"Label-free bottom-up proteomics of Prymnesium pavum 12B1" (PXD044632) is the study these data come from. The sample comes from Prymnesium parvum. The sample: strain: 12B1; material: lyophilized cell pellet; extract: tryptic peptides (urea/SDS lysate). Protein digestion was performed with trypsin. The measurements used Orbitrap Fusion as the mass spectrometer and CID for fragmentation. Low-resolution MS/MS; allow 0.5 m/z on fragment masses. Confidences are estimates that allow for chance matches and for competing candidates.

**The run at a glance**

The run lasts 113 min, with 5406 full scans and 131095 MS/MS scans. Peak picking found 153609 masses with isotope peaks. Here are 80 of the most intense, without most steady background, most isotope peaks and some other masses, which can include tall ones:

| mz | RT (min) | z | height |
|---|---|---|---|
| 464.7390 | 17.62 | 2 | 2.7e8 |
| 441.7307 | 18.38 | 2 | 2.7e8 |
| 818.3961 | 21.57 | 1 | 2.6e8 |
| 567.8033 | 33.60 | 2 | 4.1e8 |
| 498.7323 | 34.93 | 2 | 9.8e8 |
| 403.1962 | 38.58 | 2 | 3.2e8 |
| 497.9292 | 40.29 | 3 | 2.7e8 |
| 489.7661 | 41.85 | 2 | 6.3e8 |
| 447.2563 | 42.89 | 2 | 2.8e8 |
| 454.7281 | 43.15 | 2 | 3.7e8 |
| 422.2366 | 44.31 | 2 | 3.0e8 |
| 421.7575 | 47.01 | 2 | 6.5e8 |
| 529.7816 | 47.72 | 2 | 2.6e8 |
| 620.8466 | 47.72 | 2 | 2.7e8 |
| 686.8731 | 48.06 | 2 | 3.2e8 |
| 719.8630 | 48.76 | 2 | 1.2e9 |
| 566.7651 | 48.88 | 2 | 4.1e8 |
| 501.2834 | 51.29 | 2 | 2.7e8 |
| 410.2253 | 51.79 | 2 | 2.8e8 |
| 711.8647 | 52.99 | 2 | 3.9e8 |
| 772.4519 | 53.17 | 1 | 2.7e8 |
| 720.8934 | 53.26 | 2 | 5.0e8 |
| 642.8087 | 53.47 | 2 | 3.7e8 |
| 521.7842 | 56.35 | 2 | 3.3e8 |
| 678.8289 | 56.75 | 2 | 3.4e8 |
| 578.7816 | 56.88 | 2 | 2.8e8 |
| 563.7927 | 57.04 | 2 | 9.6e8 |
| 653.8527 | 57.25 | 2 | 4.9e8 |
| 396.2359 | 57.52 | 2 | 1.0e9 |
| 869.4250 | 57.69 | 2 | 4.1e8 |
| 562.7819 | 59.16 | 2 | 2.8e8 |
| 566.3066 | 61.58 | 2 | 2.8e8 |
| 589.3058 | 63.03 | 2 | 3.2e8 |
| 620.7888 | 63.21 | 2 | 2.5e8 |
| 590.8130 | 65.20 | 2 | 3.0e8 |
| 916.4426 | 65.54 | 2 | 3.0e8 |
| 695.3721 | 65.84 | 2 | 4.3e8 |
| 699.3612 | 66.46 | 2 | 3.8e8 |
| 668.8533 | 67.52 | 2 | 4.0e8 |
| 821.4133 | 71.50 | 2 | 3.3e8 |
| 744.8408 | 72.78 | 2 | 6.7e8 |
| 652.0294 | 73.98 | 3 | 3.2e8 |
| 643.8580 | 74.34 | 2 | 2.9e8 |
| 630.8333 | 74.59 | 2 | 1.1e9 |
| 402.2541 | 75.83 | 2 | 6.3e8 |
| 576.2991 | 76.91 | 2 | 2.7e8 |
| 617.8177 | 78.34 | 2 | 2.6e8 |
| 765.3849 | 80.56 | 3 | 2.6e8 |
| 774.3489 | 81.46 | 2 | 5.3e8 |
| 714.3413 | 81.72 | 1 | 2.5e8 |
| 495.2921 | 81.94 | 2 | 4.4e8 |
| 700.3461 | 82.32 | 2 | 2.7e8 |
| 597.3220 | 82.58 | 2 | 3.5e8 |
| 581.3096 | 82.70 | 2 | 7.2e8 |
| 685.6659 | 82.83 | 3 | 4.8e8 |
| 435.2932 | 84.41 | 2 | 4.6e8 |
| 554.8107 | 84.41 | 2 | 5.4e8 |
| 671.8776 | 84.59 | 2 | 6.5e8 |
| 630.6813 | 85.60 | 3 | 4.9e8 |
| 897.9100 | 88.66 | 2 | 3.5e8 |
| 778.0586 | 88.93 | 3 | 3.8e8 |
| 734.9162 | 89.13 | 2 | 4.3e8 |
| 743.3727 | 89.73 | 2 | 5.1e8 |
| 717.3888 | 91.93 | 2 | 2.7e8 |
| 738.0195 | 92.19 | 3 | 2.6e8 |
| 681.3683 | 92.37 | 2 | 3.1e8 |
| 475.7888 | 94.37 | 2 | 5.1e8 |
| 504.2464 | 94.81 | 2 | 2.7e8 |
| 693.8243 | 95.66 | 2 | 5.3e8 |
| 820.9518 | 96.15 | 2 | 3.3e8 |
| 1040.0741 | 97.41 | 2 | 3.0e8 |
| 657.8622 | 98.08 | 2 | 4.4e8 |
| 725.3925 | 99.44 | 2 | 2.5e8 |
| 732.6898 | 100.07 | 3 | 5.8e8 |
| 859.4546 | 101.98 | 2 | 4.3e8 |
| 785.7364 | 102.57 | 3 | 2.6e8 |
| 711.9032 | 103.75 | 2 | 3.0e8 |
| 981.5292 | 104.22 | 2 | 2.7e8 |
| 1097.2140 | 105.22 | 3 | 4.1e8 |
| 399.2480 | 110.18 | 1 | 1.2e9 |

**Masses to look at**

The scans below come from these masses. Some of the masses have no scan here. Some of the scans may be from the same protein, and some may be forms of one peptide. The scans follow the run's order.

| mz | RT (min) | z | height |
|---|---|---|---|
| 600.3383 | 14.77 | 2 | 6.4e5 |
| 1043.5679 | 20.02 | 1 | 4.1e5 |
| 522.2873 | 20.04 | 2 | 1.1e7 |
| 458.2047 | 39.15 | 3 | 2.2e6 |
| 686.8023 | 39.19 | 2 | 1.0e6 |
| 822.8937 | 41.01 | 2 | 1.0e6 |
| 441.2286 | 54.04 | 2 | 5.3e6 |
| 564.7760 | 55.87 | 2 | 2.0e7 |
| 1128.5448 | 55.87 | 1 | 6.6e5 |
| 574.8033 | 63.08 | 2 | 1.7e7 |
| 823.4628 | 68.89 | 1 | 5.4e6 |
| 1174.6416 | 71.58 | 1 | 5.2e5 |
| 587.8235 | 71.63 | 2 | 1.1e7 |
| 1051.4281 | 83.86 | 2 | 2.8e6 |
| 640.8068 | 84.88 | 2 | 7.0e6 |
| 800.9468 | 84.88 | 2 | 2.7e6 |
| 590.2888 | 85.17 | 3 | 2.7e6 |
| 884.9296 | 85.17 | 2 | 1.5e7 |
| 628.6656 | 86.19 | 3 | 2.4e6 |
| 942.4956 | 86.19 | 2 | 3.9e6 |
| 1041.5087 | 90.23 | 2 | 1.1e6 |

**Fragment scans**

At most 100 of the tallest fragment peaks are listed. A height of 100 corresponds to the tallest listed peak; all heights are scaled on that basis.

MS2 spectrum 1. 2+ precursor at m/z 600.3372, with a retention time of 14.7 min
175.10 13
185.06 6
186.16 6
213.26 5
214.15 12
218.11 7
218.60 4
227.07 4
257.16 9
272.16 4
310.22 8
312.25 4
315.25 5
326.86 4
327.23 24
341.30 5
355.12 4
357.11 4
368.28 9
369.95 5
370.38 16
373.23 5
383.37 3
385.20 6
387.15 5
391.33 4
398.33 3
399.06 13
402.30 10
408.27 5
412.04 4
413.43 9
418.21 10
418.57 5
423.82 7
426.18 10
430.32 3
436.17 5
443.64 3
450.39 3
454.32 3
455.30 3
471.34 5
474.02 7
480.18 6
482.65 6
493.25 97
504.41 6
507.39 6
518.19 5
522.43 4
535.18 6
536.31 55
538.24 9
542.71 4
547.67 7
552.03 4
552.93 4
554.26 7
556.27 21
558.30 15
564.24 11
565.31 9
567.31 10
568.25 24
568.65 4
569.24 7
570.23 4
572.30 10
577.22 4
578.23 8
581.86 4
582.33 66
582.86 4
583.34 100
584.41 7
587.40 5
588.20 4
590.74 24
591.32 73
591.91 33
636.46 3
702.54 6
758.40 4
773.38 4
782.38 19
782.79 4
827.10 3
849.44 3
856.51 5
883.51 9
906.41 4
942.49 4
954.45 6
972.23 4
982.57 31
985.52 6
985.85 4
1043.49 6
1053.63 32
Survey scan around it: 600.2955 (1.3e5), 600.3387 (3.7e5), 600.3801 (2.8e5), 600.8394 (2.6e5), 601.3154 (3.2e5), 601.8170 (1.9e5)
Ions assigned: {"218.11": "y2", "418.21": "y4", "1043.49": "y10", "327.23": "b3", "455.30": "b4", "556.27": "b5", "782.38": "b7", "883.51": "b8", "982.57": "b9", "1053.63": "b10", "310.22": "b3-NH3", "538.24": "b5-H2O", "591.32": "precursor-H2O(2+)"}
Ranking: {"RVAQTPETVAK": "99%"}
Protein: NAD(P) transhydrogenase, mitochondrial (AB1Y20_018514, A0AB34JNV4)

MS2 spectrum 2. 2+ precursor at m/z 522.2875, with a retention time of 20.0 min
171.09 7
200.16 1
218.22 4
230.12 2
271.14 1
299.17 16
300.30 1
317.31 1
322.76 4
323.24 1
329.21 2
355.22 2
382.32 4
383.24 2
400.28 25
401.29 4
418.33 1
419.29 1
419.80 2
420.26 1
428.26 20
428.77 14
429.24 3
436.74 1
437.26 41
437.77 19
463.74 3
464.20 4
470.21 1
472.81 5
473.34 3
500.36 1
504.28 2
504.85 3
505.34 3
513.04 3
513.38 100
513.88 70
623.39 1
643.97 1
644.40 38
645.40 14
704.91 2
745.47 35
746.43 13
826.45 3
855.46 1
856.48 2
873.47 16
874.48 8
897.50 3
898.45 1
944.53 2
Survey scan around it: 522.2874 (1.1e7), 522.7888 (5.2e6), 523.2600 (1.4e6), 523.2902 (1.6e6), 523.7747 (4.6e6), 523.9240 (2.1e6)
Against scan 1, this peptide measures about 156.10 Da lighter. Shared peaks include that scan's y2 and y4. Shifted by that mass: scan 1's b3 to 171.09 (b2 here), b4 to 299.17 (b3 here), b5 to 400.28 (b4 here), b9 to 826.45 (b8 here), b10 to 897.50 (b9 here).
Ions assigned: {"218.22": "y2", "418.33": "y4", "644.40": "y6", "322.76": "y6(2+)", "745.47": "y7", "873.47": "y8", "437.26": "y8(2+)", "944.53": "y9", "472.81": "y9(2+)", "171.09": "b2", "299.17": "b3", "400.28": "b4", "826.45": "b8", "897.50": "b9", "428.26": "y8-H2O(2+)", "463.74": "y9-H2O(2+)", "382.32": "b4-H2O", "513.38": "precursor-H2O(2+)", "645.40": "y6 isotope", "746.43": "y7 isotope", "874.48": "y8 isotope", "898.45": "b9 isotope"}
Ranking: {"VAQTPETVAK": "99%"}
Protein: NAD(P) transhydrogenase, mitochondrial (AB1Y20_018514, A0AB34JNV4)

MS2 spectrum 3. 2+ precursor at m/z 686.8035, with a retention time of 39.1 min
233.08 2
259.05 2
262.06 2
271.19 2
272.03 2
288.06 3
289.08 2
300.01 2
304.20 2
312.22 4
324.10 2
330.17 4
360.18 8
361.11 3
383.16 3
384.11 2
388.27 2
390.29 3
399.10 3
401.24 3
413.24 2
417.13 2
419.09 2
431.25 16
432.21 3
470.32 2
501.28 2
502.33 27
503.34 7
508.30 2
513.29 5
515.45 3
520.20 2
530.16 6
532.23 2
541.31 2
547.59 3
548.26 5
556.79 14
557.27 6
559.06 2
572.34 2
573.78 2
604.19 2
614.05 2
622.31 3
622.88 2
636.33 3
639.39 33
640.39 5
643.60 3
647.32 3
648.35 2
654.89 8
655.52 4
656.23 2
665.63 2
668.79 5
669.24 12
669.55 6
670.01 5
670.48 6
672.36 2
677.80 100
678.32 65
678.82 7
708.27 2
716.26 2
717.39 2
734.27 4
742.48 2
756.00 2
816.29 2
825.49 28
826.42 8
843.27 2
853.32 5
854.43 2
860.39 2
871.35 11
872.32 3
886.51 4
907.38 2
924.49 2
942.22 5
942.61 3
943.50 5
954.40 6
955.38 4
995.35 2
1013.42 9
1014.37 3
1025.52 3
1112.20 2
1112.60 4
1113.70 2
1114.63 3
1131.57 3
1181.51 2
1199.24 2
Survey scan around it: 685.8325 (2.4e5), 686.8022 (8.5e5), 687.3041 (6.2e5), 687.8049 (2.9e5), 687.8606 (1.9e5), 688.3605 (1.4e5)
Ions assigned: {"360.18": "y3", "431.25": "y4", "502.33": "y5", "639.39": "y6", "825.49": "y7", "954.40": "y8", "1025.52": "y9", "513.29": "y9(2+)", "1112.60": "y10", "556.79": "y10(2+)", "548.26": "b5", "734.27": "b6", "871.35": "b7", "1013.42": "b9", "330.17": "b3-H2O", "401.24": "b4-H2O", "530.16": "b5-H2O", "853.32": "b7-H2O", "995.35": "b9-H2O", "677.80": "precursor-H2O(2+)", "361.11": "y3 isotope", "432.21": "y4 isotope", "503.34": "y5 isotope", "640.39": "y6 isotope", "826.42": "y7 isotope", "854.43": "b7-H2O isotope", "872.32": "b7 isotope", "955.38": "y8 isotope", "1014.37": "b9 isotope", "1113.70": "y10 isotope"}
Ranking: {"EMSAEWHAAANR": "99%"}
Protein: NAD(P) transhydrogenase, mitochondrial (AB1Y20_018514, A0AB34JNV4)

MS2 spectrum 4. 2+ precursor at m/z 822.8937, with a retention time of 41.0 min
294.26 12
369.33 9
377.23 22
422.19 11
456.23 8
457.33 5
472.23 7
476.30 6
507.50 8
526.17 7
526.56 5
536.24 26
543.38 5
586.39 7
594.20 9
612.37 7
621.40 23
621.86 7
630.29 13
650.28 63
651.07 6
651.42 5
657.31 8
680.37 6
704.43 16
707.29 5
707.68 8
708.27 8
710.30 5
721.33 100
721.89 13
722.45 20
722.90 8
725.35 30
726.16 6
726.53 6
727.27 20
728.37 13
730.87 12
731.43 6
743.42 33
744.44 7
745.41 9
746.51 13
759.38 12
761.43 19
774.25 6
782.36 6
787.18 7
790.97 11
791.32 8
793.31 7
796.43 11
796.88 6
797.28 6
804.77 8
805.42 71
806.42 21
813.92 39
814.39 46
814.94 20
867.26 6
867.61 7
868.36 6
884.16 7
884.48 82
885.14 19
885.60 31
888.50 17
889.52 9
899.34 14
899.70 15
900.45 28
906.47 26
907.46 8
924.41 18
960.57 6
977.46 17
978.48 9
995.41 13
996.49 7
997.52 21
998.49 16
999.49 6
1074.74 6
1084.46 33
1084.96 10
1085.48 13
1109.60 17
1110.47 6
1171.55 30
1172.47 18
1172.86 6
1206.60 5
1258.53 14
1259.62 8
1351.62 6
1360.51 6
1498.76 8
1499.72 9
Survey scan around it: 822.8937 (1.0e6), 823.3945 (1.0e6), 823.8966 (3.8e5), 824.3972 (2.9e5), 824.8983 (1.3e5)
Ions assigned: {"294.26": "y2", "422.19": "y3", "536.24": "y4", "650.28": "y5", "721.33": "y6", "884.48": "y7", "997.52": "y8", "1084.46": "y9", "1171.55": "y10", "586.39": "y10(2+)", "1258.53": "y11", "680.37": "y12(2+)", "730.87": "y13(2+)", "761.43": "b8", "924.41": "b9", "995.41": "b10", "1109.60": "b11", "1351.62": "b13", "1498.76": "b14", "456.23": "b5-H2O", "630.29": "b7-H2O", "743.42": "b8-H2O", "906.47": "b9-H2O", "977.46": "b10-H2O", "1206.60": "b12-NH3", "813.92": "precursor-H2O(2+)", "744.44": "b8-H2O isotope", "978.48": "b10-H2O isotope", "996.49": "b10 isotope", "998.49": "y8 isotope", "1110.47": "b11 isotope", "1172.47": "y10 isotope", "1259.62": "y11 isotope", "1499.72": "b14 isotope"}
Ranking: {"LATTSSSLYANNQM(ox)K": "99%"}
Protein: NAD(P) transhydrogenase, mitochondrial (AB1Y20_018514, A0AB34JNV4)

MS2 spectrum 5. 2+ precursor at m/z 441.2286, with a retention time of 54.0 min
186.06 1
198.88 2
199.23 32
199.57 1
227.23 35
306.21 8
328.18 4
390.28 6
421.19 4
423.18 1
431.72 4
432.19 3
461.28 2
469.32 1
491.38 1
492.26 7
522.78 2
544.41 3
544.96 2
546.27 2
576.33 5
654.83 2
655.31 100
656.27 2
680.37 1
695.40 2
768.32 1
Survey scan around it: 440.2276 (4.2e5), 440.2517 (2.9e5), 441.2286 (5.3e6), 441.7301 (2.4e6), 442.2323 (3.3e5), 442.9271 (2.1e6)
Ions assigned: {"306.21": "y2", "421.19": "y3", "492.26": "y4", "655.31": "y5", "328.18": "y5(2+)", "227.23": "b2", "390.28": "b3", "461.28": "b4", "576.33": "b5", "199.23": "a2", "432.19": "precursor-H2O(2+)", "656.27": "y5 isotope"}
Ranking: {"LIYADMR": "99%"}
Protein: Opine dehydrogenase domain-containing protein (AB1Y20_015147, A0AB34K0I1)

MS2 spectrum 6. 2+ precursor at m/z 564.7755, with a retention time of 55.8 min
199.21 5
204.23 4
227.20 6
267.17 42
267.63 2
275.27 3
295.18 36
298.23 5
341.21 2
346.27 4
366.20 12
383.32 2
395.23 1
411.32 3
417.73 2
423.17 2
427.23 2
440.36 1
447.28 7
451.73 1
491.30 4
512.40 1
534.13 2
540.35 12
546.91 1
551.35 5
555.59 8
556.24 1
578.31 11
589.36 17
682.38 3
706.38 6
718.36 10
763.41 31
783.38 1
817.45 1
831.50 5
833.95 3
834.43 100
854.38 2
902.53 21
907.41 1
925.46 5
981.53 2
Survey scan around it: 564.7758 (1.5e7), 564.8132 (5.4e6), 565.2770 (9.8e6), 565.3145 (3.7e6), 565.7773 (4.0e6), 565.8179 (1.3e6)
Ions assigned: {"204.23": "y2", "275.27": "y3", "346.27": "y4", "447.28": "y5", "578.31": "y6", "706.38": "y7", "763.41": "y8", "834.43": "y9", "981.53": "y10", "491.30": "y10(2+)", "295.18": "b2", "366.20": "b3", "423.17": "b4", "551.35": "b5", "682.38": "b6", "783.38": "b7", "854.38": "b8", "925.46": "b9", "907.41": "b9-H2O", "267.17": "a2", "555.59": "precursor-H2O(2+)"}
Ranking: {"FFAGQMTAAGK": "99%"}
Protein: NAD(P) transhydrogenase, mitochondrial (AB1Y20_018514, A0AB34JNV4)

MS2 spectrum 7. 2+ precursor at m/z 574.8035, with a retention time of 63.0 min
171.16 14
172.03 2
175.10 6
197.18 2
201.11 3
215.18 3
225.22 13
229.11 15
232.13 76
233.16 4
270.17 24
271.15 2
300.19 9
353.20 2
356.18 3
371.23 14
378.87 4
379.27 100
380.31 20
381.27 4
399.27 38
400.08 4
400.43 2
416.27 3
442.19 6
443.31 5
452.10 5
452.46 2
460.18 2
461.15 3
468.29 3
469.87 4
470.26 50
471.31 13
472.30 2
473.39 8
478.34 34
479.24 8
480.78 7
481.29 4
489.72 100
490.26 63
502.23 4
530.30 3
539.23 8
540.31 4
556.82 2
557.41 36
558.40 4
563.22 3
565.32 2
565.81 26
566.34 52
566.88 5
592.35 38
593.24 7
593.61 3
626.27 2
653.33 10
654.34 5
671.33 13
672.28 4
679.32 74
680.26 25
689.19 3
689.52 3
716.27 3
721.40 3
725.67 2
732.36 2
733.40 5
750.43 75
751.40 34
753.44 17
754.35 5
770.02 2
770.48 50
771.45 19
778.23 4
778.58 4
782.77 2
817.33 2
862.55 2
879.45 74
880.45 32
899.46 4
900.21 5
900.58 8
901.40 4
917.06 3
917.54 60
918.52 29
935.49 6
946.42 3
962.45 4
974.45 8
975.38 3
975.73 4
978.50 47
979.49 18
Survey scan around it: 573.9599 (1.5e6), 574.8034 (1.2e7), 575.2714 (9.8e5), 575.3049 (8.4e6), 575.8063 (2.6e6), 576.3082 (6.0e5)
Ions assigned: {"175.10": "y1", "232.13": "y2", "379.27": "y3", "478.34": "y4", "592.35": "y5", "679.32": "y6", "750.43": "y7", "879.45": "y8", "978.50": "y9", "489.72": "y9(2+)", "171.16": "b2", "270.17": "b3", "399.27": "b4", "470.26": "b5", "557.41": "b6", "671.33": "b7", "770.48": "b8", "917.54": "b9", "974.45": "b10", "215.18": "y2-NH3", "732.36": "y7-H2O", "733.40": "y7-NH3", "653.33": "b7-H2O", "753.44": "b8-NH3", "899.46": "b9-H2O", "371.23": "a4", "539.23": "b6-H2O or y10(2+)", "565.81": "precursor-H2O(2+)", "380.31": "y3 isotope", "400.08": "b4 isotope", "471.31": "b5 isotope", "479.24": "y4 isotope", "558.40": "b6 isotope", "593.24": "y5 isotope", "672.28": "b7 isotope", "680.26": "y6 isotope", "751.40": "y7 isotope", "754.35": "b8-NH3 isotope", "771.45": "b8 isotope", "880.45": "y8 isotope", "918.52": "b9 isotope", "975.38": "b10 isotope", "979.49": "y9 isotope"}
Ranking: {"AVVEASNVFGR": "99%"}
Protein: NAD(P) transhydrogenase, mitochondrial (AB1Y20_018514, A0AB34JNV4)

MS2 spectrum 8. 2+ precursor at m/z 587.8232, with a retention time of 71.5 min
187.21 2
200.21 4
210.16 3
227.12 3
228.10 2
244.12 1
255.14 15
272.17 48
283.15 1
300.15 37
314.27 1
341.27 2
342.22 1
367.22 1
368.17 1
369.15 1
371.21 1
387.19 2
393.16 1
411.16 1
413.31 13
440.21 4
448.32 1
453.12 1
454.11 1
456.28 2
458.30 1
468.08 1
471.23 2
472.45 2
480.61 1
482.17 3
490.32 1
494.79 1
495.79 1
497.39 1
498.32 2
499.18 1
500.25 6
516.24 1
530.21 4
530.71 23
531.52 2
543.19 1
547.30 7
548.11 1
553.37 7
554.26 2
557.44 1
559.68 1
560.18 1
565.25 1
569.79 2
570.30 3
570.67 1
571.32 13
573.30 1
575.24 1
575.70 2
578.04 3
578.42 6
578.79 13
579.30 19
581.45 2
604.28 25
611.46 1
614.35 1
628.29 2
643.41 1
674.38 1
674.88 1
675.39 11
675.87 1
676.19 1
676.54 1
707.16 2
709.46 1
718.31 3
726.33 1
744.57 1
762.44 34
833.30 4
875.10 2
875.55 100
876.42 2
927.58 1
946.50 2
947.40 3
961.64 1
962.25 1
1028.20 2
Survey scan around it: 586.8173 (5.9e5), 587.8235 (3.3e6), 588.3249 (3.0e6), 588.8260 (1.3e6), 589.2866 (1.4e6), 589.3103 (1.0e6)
Ions assigned: {"547.30": "y5", "604.28": "y6", "675.39": "y7", "762.44": "y8", "875.55": "y9", "300.15": "b2", "413.31": "b3", "500.25": "b4", "571.32": "b5", "628.29": "b6", "530.21": "y5-NH3", "482.17": "b4-H2O", "553.37": "b5-H2O", "272.17": "a2", "578.79": "precursor-H2O(2+)", "548.11": "y5 isotope", "554.26": "b5-H2O isotope", "876.42": "y9 isotope"}
Ranking: {"WILSAGPTTTK": "99%"}
Protein: NAD(P) transhydrogenase, mitochondrial (AB1Y20_018514, A0AB34JNV4)

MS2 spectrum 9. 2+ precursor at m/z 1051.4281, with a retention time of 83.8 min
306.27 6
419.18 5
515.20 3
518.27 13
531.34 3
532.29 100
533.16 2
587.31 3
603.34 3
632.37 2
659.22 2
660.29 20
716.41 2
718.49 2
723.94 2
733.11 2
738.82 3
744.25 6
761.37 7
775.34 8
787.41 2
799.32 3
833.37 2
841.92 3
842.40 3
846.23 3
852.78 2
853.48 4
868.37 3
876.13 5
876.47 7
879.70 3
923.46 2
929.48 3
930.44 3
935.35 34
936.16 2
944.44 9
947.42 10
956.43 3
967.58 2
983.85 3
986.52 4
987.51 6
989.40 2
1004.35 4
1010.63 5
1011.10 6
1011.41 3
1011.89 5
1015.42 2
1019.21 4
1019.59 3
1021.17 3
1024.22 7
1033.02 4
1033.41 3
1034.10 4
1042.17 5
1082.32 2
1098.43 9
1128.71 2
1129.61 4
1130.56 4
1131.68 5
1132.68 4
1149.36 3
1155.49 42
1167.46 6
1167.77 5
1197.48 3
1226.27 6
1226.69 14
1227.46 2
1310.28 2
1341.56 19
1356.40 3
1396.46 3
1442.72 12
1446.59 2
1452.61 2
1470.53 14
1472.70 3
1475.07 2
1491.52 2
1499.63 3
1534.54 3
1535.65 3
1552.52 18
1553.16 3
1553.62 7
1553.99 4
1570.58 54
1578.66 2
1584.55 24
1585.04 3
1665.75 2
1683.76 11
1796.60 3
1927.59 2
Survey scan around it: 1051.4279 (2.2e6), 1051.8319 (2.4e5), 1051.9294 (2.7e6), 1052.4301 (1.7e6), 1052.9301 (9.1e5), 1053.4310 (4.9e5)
Ions assigned: {"306.27": "y2", "532.29": "y4", "603.34": "y5", "660.29": "y6", "775.34": "y7", "935.35": "y8", "1098.43": "y9", "1155.49": "y10", "1226.69": "y11", "1341.56": "y12", "1470.53": "y13", "1584.55": "y14", "1683.76": "y15", "842.40": "y15(2+)", "944.44": "y17(2+)", "419.18": "b4", "518.27": "b5", "632.37": "b6", "761.37": "b7", "876.47": "b8", "947.42": "b9", "1004.35": "b10", "1167.46": "b11", "1442.72": "b13", "1499.63": "b14", "1570.58": "b15", "515.20": "y4-NH3", "1452.61": "y13-H2O", "1665.75": "y15-H2O", "744.25": "b7-NH3", "929.48": "b9-H2O", "930.44": "b9-NH3", "986.52": "b10-H2O", "987.51": "b10-NH3", "1552.52": "b15-H2O", "533.16": "y4 isotope", "936.16": "y8 isotope"}
Ranking: {"DVGFVNEDAGYC(cam)DGAPEMR": "99%"}
Protein: Opine dehydrogenase domain-containing protein (AB1Y20_015147, A0AB34K0I1)

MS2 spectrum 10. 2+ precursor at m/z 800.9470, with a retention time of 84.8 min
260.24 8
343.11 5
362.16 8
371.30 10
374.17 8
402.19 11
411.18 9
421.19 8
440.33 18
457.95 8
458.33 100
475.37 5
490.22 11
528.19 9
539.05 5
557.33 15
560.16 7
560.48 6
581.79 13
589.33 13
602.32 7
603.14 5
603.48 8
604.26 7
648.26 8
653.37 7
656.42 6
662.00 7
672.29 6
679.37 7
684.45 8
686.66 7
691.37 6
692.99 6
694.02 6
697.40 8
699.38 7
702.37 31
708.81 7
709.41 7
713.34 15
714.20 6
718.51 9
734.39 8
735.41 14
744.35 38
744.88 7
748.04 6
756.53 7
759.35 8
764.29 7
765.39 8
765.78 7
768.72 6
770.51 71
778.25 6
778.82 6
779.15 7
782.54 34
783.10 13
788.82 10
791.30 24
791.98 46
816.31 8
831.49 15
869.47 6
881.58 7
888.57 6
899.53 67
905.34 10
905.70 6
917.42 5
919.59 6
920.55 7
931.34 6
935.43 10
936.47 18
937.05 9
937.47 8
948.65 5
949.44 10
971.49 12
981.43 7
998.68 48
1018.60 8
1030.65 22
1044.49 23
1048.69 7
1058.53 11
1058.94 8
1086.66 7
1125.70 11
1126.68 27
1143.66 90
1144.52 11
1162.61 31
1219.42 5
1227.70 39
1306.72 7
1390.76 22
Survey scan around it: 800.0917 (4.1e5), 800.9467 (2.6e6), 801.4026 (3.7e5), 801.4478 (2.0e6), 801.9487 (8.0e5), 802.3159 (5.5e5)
Ions assigned: {"260.24": "y2", "458.33": "y4", "557.33": "y5", "656.42": "y6", "713.34": "y7", "770.51": "y8", "899.53": "y9", "998.68": "y10", "1126.68": "y11", "1227.70": "y12", "1390.76": "y13", "744.35": "y14(2+)", "374.17": "b3", "475.37": "b4", "603.48": "b5", "702.37": "b6", "831.49": "b7", "888.57": "b8", "1044.49": "b10", "1143.66": "b11", "440.33": "y4-H2O", "881.58": "y9-H2O", "735.41": "y14-H2O(2+)", "684.45": "b6-H2O", "1125.70": "b11-H2O", "791.98": "precursor-H2O(2+)", "714.20": "y7 isotope", "1144.52": "b11 isotope"}
Ranking: {"IPYTQVEGGVVPTLK": "99%"}
Protein: Opine dehydrogenase domain-containing protein (AB1Y20_015147, A0AB34K0I1)

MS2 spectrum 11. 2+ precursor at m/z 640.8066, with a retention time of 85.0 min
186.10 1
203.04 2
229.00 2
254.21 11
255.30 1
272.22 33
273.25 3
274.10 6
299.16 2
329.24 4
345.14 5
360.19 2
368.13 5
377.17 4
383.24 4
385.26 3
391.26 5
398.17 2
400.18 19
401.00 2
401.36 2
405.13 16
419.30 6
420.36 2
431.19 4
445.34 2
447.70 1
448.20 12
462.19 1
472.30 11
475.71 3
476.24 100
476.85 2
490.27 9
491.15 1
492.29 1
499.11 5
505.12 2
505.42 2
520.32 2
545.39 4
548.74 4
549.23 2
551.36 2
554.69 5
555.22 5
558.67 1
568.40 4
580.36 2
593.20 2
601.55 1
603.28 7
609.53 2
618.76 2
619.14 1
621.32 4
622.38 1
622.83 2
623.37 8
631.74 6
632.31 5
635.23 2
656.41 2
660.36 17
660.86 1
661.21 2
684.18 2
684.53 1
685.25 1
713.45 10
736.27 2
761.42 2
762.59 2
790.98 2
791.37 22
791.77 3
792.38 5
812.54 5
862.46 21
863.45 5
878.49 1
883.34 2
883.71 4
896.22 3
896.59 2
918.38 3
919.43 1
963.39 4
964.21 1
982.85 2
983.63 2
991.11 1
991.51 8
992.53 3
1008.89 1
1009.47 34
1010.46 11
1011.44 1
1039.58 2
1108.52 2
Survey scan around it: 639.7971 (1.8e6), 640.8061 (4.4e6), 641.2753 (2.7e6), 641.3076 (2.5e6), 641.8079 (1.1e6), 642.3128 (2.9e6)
Ions assigned: {"385.26": "y3", "545.39": "y4", "660.36": "y5", "791.37": "y6", "862.46": "y7", "1009.47": "y8", "419.30": "b4", "490.27": "b5", "621.32": "b6", "472.30": "b5-H2O", "603.28": "b6-H2O", "391.26": "a4", "254.21": "b3-H2O or y2-H2O", "272.22": "y2 or b3", "420.36": "b4 isotope", "491.15": "b5 isotope", "622.38": "b6 isotope", "863.45": "y7 isotope", "1010.46": "y8 isotope"}
Ranking: {"ATVFAMDC(cam)IPR": "99%"}
Protein: NAD(P) transhydrogenase, mitochondrial (AB1Y20_018514, A0AB34JNV4)

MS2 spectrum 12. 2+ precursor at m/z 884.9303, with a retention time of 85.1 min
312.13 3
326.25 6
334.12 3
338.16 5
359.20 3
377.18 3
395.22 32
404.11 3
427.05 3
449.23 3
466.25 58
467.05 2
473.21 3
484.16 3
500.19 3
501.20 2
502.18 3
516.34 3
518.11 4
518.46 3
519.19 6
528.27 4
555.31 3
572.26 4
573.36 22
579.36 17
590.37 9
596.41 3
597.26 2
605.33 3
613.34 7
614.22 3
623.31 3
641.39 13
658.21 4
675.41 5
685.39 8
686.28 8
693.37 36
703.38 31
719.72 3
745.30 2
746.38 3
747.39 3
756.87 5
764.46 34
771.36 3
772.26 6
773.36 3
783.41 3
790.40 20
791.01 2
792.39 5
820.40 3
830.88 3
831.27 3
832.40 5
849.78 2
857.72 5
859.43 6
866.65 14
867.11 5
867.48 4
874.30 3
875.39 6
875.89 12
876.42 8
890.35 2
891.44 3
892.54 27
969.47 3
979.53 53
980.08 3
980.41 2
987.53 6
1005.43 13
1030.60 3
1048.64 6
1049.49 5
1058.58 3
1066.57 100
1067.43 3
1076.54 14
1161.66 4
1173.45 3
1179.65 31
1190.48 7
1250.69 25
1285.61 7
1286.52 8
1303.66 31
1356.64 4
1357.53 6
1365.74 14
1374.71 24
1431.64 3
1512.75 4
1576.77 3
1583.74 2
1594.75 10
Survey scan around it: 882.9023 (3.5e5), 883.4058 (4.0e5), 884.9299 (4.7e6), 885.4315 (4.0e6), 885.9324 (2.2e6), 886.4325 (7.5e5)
Ions assigned: {"338.16": "y2", "395.22": "y3", "466.25": "y4", "579.36": "y5", "693.37": "y6", "764.46": "y7", "892.54": "y8", "979.53": "y9", "1066.57": "y10", "1179.65": "y11", "1250.69": "y12", "1365.74": "y13", "1512.75": "y14", "756.87": "y14(2+)", "1583.74": "y15", "792.39": "y15(2+)", "519.19": "b5", "703.38": "b7", "790.40": "b8", "1005.43": "b10", "1076.54": "b11", "1303.66": "b13", "1374.71": "b14", "1431.64": "b15", "1594.75": "b16", "377.18": "y3-H2O", "449.23": "y4-NH3", "1161.66": "y11-H2O", "502.18": "b5-NH3", "572.26": "b6-H2O", "573.36": "b6-NH3", "685.39": "b7-H2O", "859.43": "b9-H2O", "987.53": "b10-H2O", "1058.58": "b11-H2O", "1173.45": "b12-NH3", "1285.61": "b13-H2O", "1286.52": "b13-NH3", "1356.64": "b14-H2O", "1576.77": "b16-H2O", "590.37": "b6 or y11(2+)", "875.89": "precursor-H2O(2+)", "1067.43": "y10 isotope"}
Ranking: {"GQAFDALSSQANIAGYR": "99%"}
Protein: NAD(P) transhydrogenase, mitochondrial (AB1Y20_018514, A0AB34JNV4)

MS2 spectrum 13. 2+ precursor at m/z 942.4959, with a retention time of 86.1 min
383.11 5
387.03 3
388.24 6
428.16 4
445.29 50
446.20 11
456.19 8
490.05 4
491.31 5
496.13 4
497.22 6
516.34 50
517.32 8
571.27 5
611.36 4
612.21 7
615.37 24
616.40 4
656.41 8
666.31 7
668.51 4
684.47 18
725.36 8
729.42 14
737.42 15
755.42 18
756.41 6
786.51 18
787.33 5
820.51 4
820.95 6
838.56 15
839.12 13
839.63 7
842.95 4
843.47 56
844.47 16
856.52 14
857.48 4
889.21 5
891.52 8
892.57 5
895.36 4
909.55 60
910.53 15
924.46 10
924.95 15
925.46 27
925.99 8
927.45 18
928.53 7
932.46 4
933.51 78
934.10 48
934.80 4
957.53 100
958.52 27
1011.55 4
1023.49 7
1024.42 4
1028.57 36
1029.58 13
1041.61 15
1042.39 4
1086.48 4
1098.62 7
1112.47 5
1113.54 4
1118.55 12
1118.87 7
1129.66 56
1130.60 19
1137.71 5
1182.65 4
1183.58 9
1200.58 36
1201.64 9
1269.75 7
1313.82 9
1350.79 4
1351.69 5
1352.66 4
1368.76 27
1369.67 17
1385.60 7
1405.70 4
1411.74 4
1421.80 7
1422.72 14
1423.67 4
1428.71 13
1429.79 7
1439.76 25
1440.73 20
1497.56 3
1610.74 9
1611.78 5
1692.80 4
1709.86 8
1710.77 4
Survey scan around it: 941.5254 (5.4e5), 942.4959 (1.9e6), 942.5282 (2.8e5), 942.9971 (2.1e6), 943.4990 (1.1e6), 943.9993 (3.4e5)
Ions assigned: {"388.24": "y3", "445.29": "y4", "516.34": "y5", "615.37": "y6", "729.42": "y7", "786.51": "y8", "843.47": "y9", "957.53": "y10", "1028.57": "y11", "1129.66": "y12", "1200.58": "y13", "1313.82": "y14", "1428.71": "y15", "820.95": "y17(2+)", "456.19": "b5", "571.27": "b6", "684.47": "b7", "755.42": "b8", "856.52": "b9", "927.45": "b10", "1041.61": "b11", "1098.62": "b12", "1269.75": "b14", "1368.76": "b15", "1439.76": "b16", "1610.74": "b18", "1709.86": "b19", "1011.55": "y11-NH3", "1182.65": "y13-H2O", "1183.58": "y13-NH3", "737.42": "b8-H2O", "838.56": "b9-H2O", "909.55": "b10-H2O", "1023.49": "b11-H2O", "1137.71": "b13-H2O", "1350.79": "b15-H2O", "1351.69": "b15-NH3", "1421.80": "b16-H2O", "1422.72": "b16-NH3", "1692.80": "b19-NH3", "656.41": "a7", "933.51": "precursor-H2O(2+)", "446.20": "y4 isotope", "517.32": "y5 isotope", "616.40": "y6 isotope", "756.41": "b8 isotope", "787.33": "y8 isotope", "844.47": "y9 isotope", "857.48": "b9 isotope", "910.53": "b10-H2O isotope", "928.53": "b10 isotope", "958.52": "y10 isotope", "1024.42": "b11-H2O isotope", "1029.58": "y11 isotope", "1130.60": "y12 isotope", "1201.64": "y13 isotope", "1352.66": "b15-NH3 isotope", "1369.67": "b15 isotope", "1423.67": "b16-NH3 isotope", "1429.79": "y15 isotope", "1440.73": "b16 isotope", "1611.78": "b18 isotope", "1710.77": "b19 isotope"}
Ranking: {"GSVIVDLATANGGNVAGNVR": "99%"}
Protein: NAD(P) transhydrogenase, mitochondrial (AB1Y20_018514, A0AB34JNV4)

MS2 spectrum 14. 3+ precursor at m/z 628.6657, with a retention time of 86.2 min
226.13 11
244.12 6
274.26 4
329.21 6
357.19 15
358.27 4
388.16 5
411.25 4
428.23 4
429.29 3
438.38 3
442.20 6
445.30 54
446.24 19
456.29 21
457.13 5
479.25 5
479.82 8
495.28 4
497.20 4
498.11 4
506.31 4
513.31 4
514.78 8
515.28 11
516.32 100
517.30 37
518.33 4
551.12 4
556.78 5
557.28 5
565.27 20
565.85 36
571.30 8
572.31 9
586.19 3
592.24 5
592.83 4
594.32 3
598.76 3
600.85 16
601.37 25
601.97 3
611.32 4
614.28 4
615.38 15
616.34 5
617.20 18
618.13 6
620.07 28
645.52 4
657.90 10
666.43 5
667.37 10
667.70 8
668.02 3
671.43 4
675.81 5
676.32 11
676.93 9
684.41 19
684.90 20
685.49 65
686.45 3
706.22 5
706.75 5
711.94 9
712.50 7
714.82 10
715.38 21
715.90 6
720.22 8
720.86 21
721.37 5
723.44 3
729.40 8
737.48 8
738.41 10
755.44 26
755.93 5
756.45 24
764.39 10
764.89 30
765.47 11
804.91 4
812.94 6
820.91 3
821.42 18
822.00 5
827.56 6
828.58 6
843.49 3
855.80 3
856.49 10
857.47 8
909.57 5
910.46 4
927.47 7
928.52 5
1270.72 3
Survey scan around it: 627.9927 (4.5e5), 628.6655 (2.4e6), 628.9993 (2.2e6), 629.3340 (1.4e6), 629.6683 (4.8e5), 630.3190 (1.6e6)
The same neutral mass as scan 13, at another charge and at about the same time. Shared peaks include that scan's b10, y3, y4, y5, y6, y7, y9 and y17(2+).
Ions assigned: {"274.26": "y2", "388.16": "y3", "445.30": "y4", "516.32": "y5", "615.38": "y6", "729.40": "y7", "843.49": "y9", "479.25": "y10(2+)", "514.78": "y11(2+)", "565.27": "y12(2+)", "600.85": "y13(2+)", "714.82": "y15(2+)", "764.89": "y16(2+)", "821.42": "y17(2+)", "244.12": "b3", "357.19": "b4", "456.29": "b5", "571.30": "b6", "684.41": "b7", "755.44": "b8", "856.49": "b9", "927.47": "b10", "684.90": "b15(2+)", "720.86": "b16(2+)", "226.13": "b3-H2O", "666.43": "b7-H2O", "737.48": "b8-H2O", "909.57": "b10-H2O", "358.27": "b4 isotope", "446.24": "y4 isotope", "457.13": "b5 isotope", "517.30": "y5 isotope", "616.34": "y6 isotope", "928.52": "b10 isotope"}
Ranking: {"GSVIVDLATANGGNVAGNVR": "99%"}
Protein: NAD(P) transhydrogenase, mitochondrial (AB1Y20_018514, A0AB34JNV4)

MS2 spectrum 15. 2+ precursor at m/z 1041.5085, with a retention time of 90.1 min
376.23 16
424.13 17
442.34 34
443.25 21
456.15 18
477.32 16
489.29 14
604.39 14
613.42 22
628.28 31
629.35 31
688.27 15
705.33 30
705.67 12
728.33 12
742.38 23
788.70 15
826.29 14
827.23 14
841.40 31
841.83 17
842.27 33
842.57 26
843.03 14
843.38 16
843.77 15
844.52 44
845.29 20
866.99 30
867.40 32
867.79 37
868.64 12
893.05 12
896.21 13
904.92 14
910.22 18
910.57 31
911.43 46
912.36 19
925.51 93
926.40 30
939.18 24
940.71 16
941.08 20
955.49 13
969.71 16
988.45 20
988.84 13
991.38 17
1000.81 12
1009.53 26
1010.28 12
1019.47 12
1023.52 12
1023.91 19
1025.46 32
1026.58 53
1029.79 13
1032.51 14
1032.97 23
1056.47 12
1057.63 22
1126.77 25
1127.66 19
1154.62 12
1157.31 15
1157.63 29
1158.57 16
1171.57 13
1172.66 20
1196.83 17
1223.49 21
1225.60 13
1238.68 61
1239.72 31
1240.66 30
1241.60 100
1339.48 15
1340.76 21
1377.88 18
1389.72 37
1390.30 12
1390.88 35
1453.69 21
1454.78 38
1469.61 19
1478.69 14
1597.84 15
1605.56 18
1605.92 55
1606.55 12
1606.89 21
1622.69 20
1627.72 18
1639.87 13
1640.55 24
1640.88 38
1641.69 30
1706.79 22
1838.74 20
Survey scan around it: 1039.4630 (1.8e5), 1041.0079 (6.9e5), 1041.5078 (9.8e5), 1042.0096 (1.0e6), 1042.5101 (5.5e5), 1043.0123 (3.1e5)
Ions assigned: {"489.29": "y4", "604.39": "y5", "705.33": "y6", "925.51": "y8", "1238.68": "y11", "1605.92": "y15", "477.32": "b4", "688.27": "b6", "844.52": "b8", "1157.63": "b11", "1478.69": "b14", "728.33": "b7-NH3", "1026.58": "b10-H2O", "376.23": "b3 or y3", "1706.79": "b16 or y16", "1032.51": "precursor-H2O(2+)", "926.40": "y8 isotope", "1158.57": "b11 isotope", "1239.72": "y11 isotope"}
Ranking: {"M(ox)VETPNGVSIIGYTDINSR": "99%"}
Protein: NAD(P) transhydrogenase, mitochondrial (AB1Y20_018514, A0AB34JNV4)

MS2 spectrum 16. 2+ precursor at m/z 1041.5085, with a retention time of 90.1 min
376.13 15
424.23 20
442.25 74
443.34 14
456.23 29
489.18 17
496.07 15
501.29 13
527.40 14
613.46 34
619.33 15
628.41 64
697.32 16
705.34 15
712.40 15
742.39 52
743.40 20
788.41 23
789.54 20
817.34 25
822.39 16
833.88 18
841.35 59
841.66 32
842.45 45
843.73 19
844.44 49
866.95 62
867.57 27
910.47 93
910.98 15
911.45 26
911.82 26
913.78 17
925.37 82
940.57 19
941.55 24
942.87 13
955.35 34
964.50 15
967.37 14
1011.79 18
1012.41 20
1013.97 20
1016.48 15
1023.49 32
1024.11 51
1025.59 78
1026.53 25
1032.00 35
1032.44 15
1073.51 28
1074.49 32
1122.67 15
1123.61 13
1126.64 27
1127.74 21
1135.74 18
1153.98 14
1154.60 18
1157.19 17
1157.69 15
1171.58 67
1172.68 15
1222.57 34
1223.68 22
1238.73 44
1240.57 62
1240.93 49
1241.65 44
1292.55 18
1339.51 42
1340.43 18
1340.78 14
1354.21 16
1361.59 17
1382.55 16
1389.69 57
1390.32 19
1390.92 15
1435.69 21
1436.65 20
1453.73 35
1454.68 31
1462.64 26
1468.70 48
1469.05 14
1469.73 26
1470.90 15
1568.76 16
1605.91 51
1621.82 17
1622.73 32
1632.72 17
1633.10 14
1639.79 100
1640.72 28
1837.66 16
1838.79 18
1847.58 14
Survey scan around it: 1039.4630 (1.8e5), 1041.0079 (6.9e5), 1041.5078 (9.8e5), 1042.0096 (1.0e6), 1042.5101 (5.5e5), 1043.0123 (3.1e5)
Ions assigned: {"442.25": "y4", "628.41": "y5", "910.47": "y8", "1025.59": "y9", "1126.64": "y10", "1240.57": "y11", "1339.51": "y12", "1468.70": "y13", "613.46": "b6", "742.39": "b7", "841.35": "b8", "955.35": "b9", "1171.58": "b11", "1382.55": "b13", "1453.73": "b14", "1639.79": "b15", "1154.60": "b11-NH3", "1435.69": "b14-H2O", "1621.82": "b15-H2O", "1622.73": "b15-NH3", "1032.00": "precursor-H2O(2+)", "443.34": "y4 isotope", "743.40": "b7 isotope", "1026.53": "y9 isotope", "1127.74": "y10 isotope", "1172.68": "b11 isotope", "1340.43": "y12 isotope", "1454.68": "b14 isotope", "1640.72": "b15 isotope"}
Ranking: {"ALAEEVEVNTDPNAWPTPK at M+1": "90%"}
Protein: Uncharacterized protein (AB1Y20_003584, A0AB34J7M4)

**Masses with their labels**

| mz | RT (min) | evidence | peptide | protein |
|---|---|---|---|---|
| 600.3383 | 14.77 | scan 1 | RVAQTPETVAK | NAD(P) transhydrogenase, mitochondrial (A0AB34JNV4) |
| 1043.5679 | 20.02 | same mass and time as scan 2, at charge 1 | VAQTPETVAK | NAD(P) transhydrogenase, mitochondrial (A0AB34JNV4) |
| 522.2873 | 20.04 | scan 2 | VAQTPETVAK | NAD(P) transhydrogenase, mitochondrial (A0AB34JNV4) |
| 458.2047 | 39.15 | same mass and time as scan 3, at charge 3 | EMSAEWHAAANR | NAD(P) transhydrogenase, mitochondrial (A0AB34JNV4) |
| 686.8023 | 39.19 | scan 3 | EMSAEWHAAANR | NAD(P) transhydrogenase, mitochondrial (A0AB34JNV4) |
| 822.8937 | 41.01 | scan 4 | LATTSSSLYANNQM(ox)K | NAD(P) transhydrogenase, mitochondrial (A0AB34JNV4) |
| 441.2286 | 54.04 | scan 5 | LIYADMR | Opine dehydrogenase domain-containing protein (A0AB34K0I1) |
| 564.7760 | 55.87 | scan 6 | FFAGQMTAAGK | NAD(P) transhydrogenase, mitochondrial (A0AB34JNV4) |
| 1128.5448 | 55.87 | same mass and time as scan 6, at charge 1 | FFAGQMTAAGK | NAD(P) transhydrogenase, mitochondrial (A0AB34JNV4) |
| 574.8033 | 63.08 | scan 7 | AVVEASNVFGR | NAD(P) transhydrogenase, mitochondrial (A0AB34JNV4) |
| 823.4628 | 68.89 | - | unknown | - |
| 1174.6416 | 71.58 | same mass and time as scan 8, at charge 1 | WILSAGPTTTK | NAD(P) transhydrogenase, mitochondrial (A0AB34JNV4) |
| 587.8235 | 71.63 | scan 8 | WILSAGPTTTK | NAD(P) transhydrogenase, mitochondrial (A0AB34JNV4) |
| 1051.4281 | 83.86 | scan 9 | DVGFVNEDAGYC(cam)DGAPEMR | Opine dehydrogenase domain-containing protein (A0AB34K0I1) |
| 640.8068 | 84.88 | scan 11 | ATVFAMDC(cam)IPR | NAD(P) transhydrogenase, mitochondrial (A0AB34JNV4) |
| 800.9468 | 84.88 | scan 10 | IPYTQVEGGVVPTLK | Opine dehydrogenase domain-containing protein (A0AB34K0I1) |
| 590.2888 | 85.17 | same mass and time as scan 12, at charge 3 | GQAFDALSSQANIAGYR | NAD(P) transhydrogenase, mitochondrial (A0AB34JNV4) |
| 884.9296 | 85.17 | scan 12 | GQAFDALSSQANIAGYR | NAD(P) transhydrogenase, mitochondrial (A0AB34JNV4) |
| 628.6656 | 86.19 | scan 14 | GSVIVDLATANGGNVAGNVR | NAD(P) transhydrogenase, mitochondrial (A0AB34JNV4) |
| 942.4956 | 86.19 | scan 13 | GSVIVDLATANGGNVAGNVR | NAD(P) transhydrogenase, mitochondrial (A0AB34JNV4) |
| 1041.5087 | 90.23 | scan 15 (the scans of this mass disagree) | M(ox)VETPNGVSIIGYTDINSR | NAD(P) transhydrogenase, mitochondrial (A0AB34JNV4) |

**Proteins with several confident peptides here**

- Scans 1, 2, 3, 4, 6, 7, 8, 11, 12, 13, 14 and 15: 11 peptides of NAD(P) transhydrogenase, mitochondrial (AB1Y20_018514, A0AB34JNV4). These scans cover residues 45-55, 139-149, 154-192, 259-270, 308-327 and 330-374 of its 1044 residues.
- Scans 5, 9 and 10: 3 peptides of Opine dehydrogenase domain-containing protein (AB1Y20_015147, A0AB34K0I1). These scans cover residues 40-58, 228-234 and 304-318 of its 404 residues.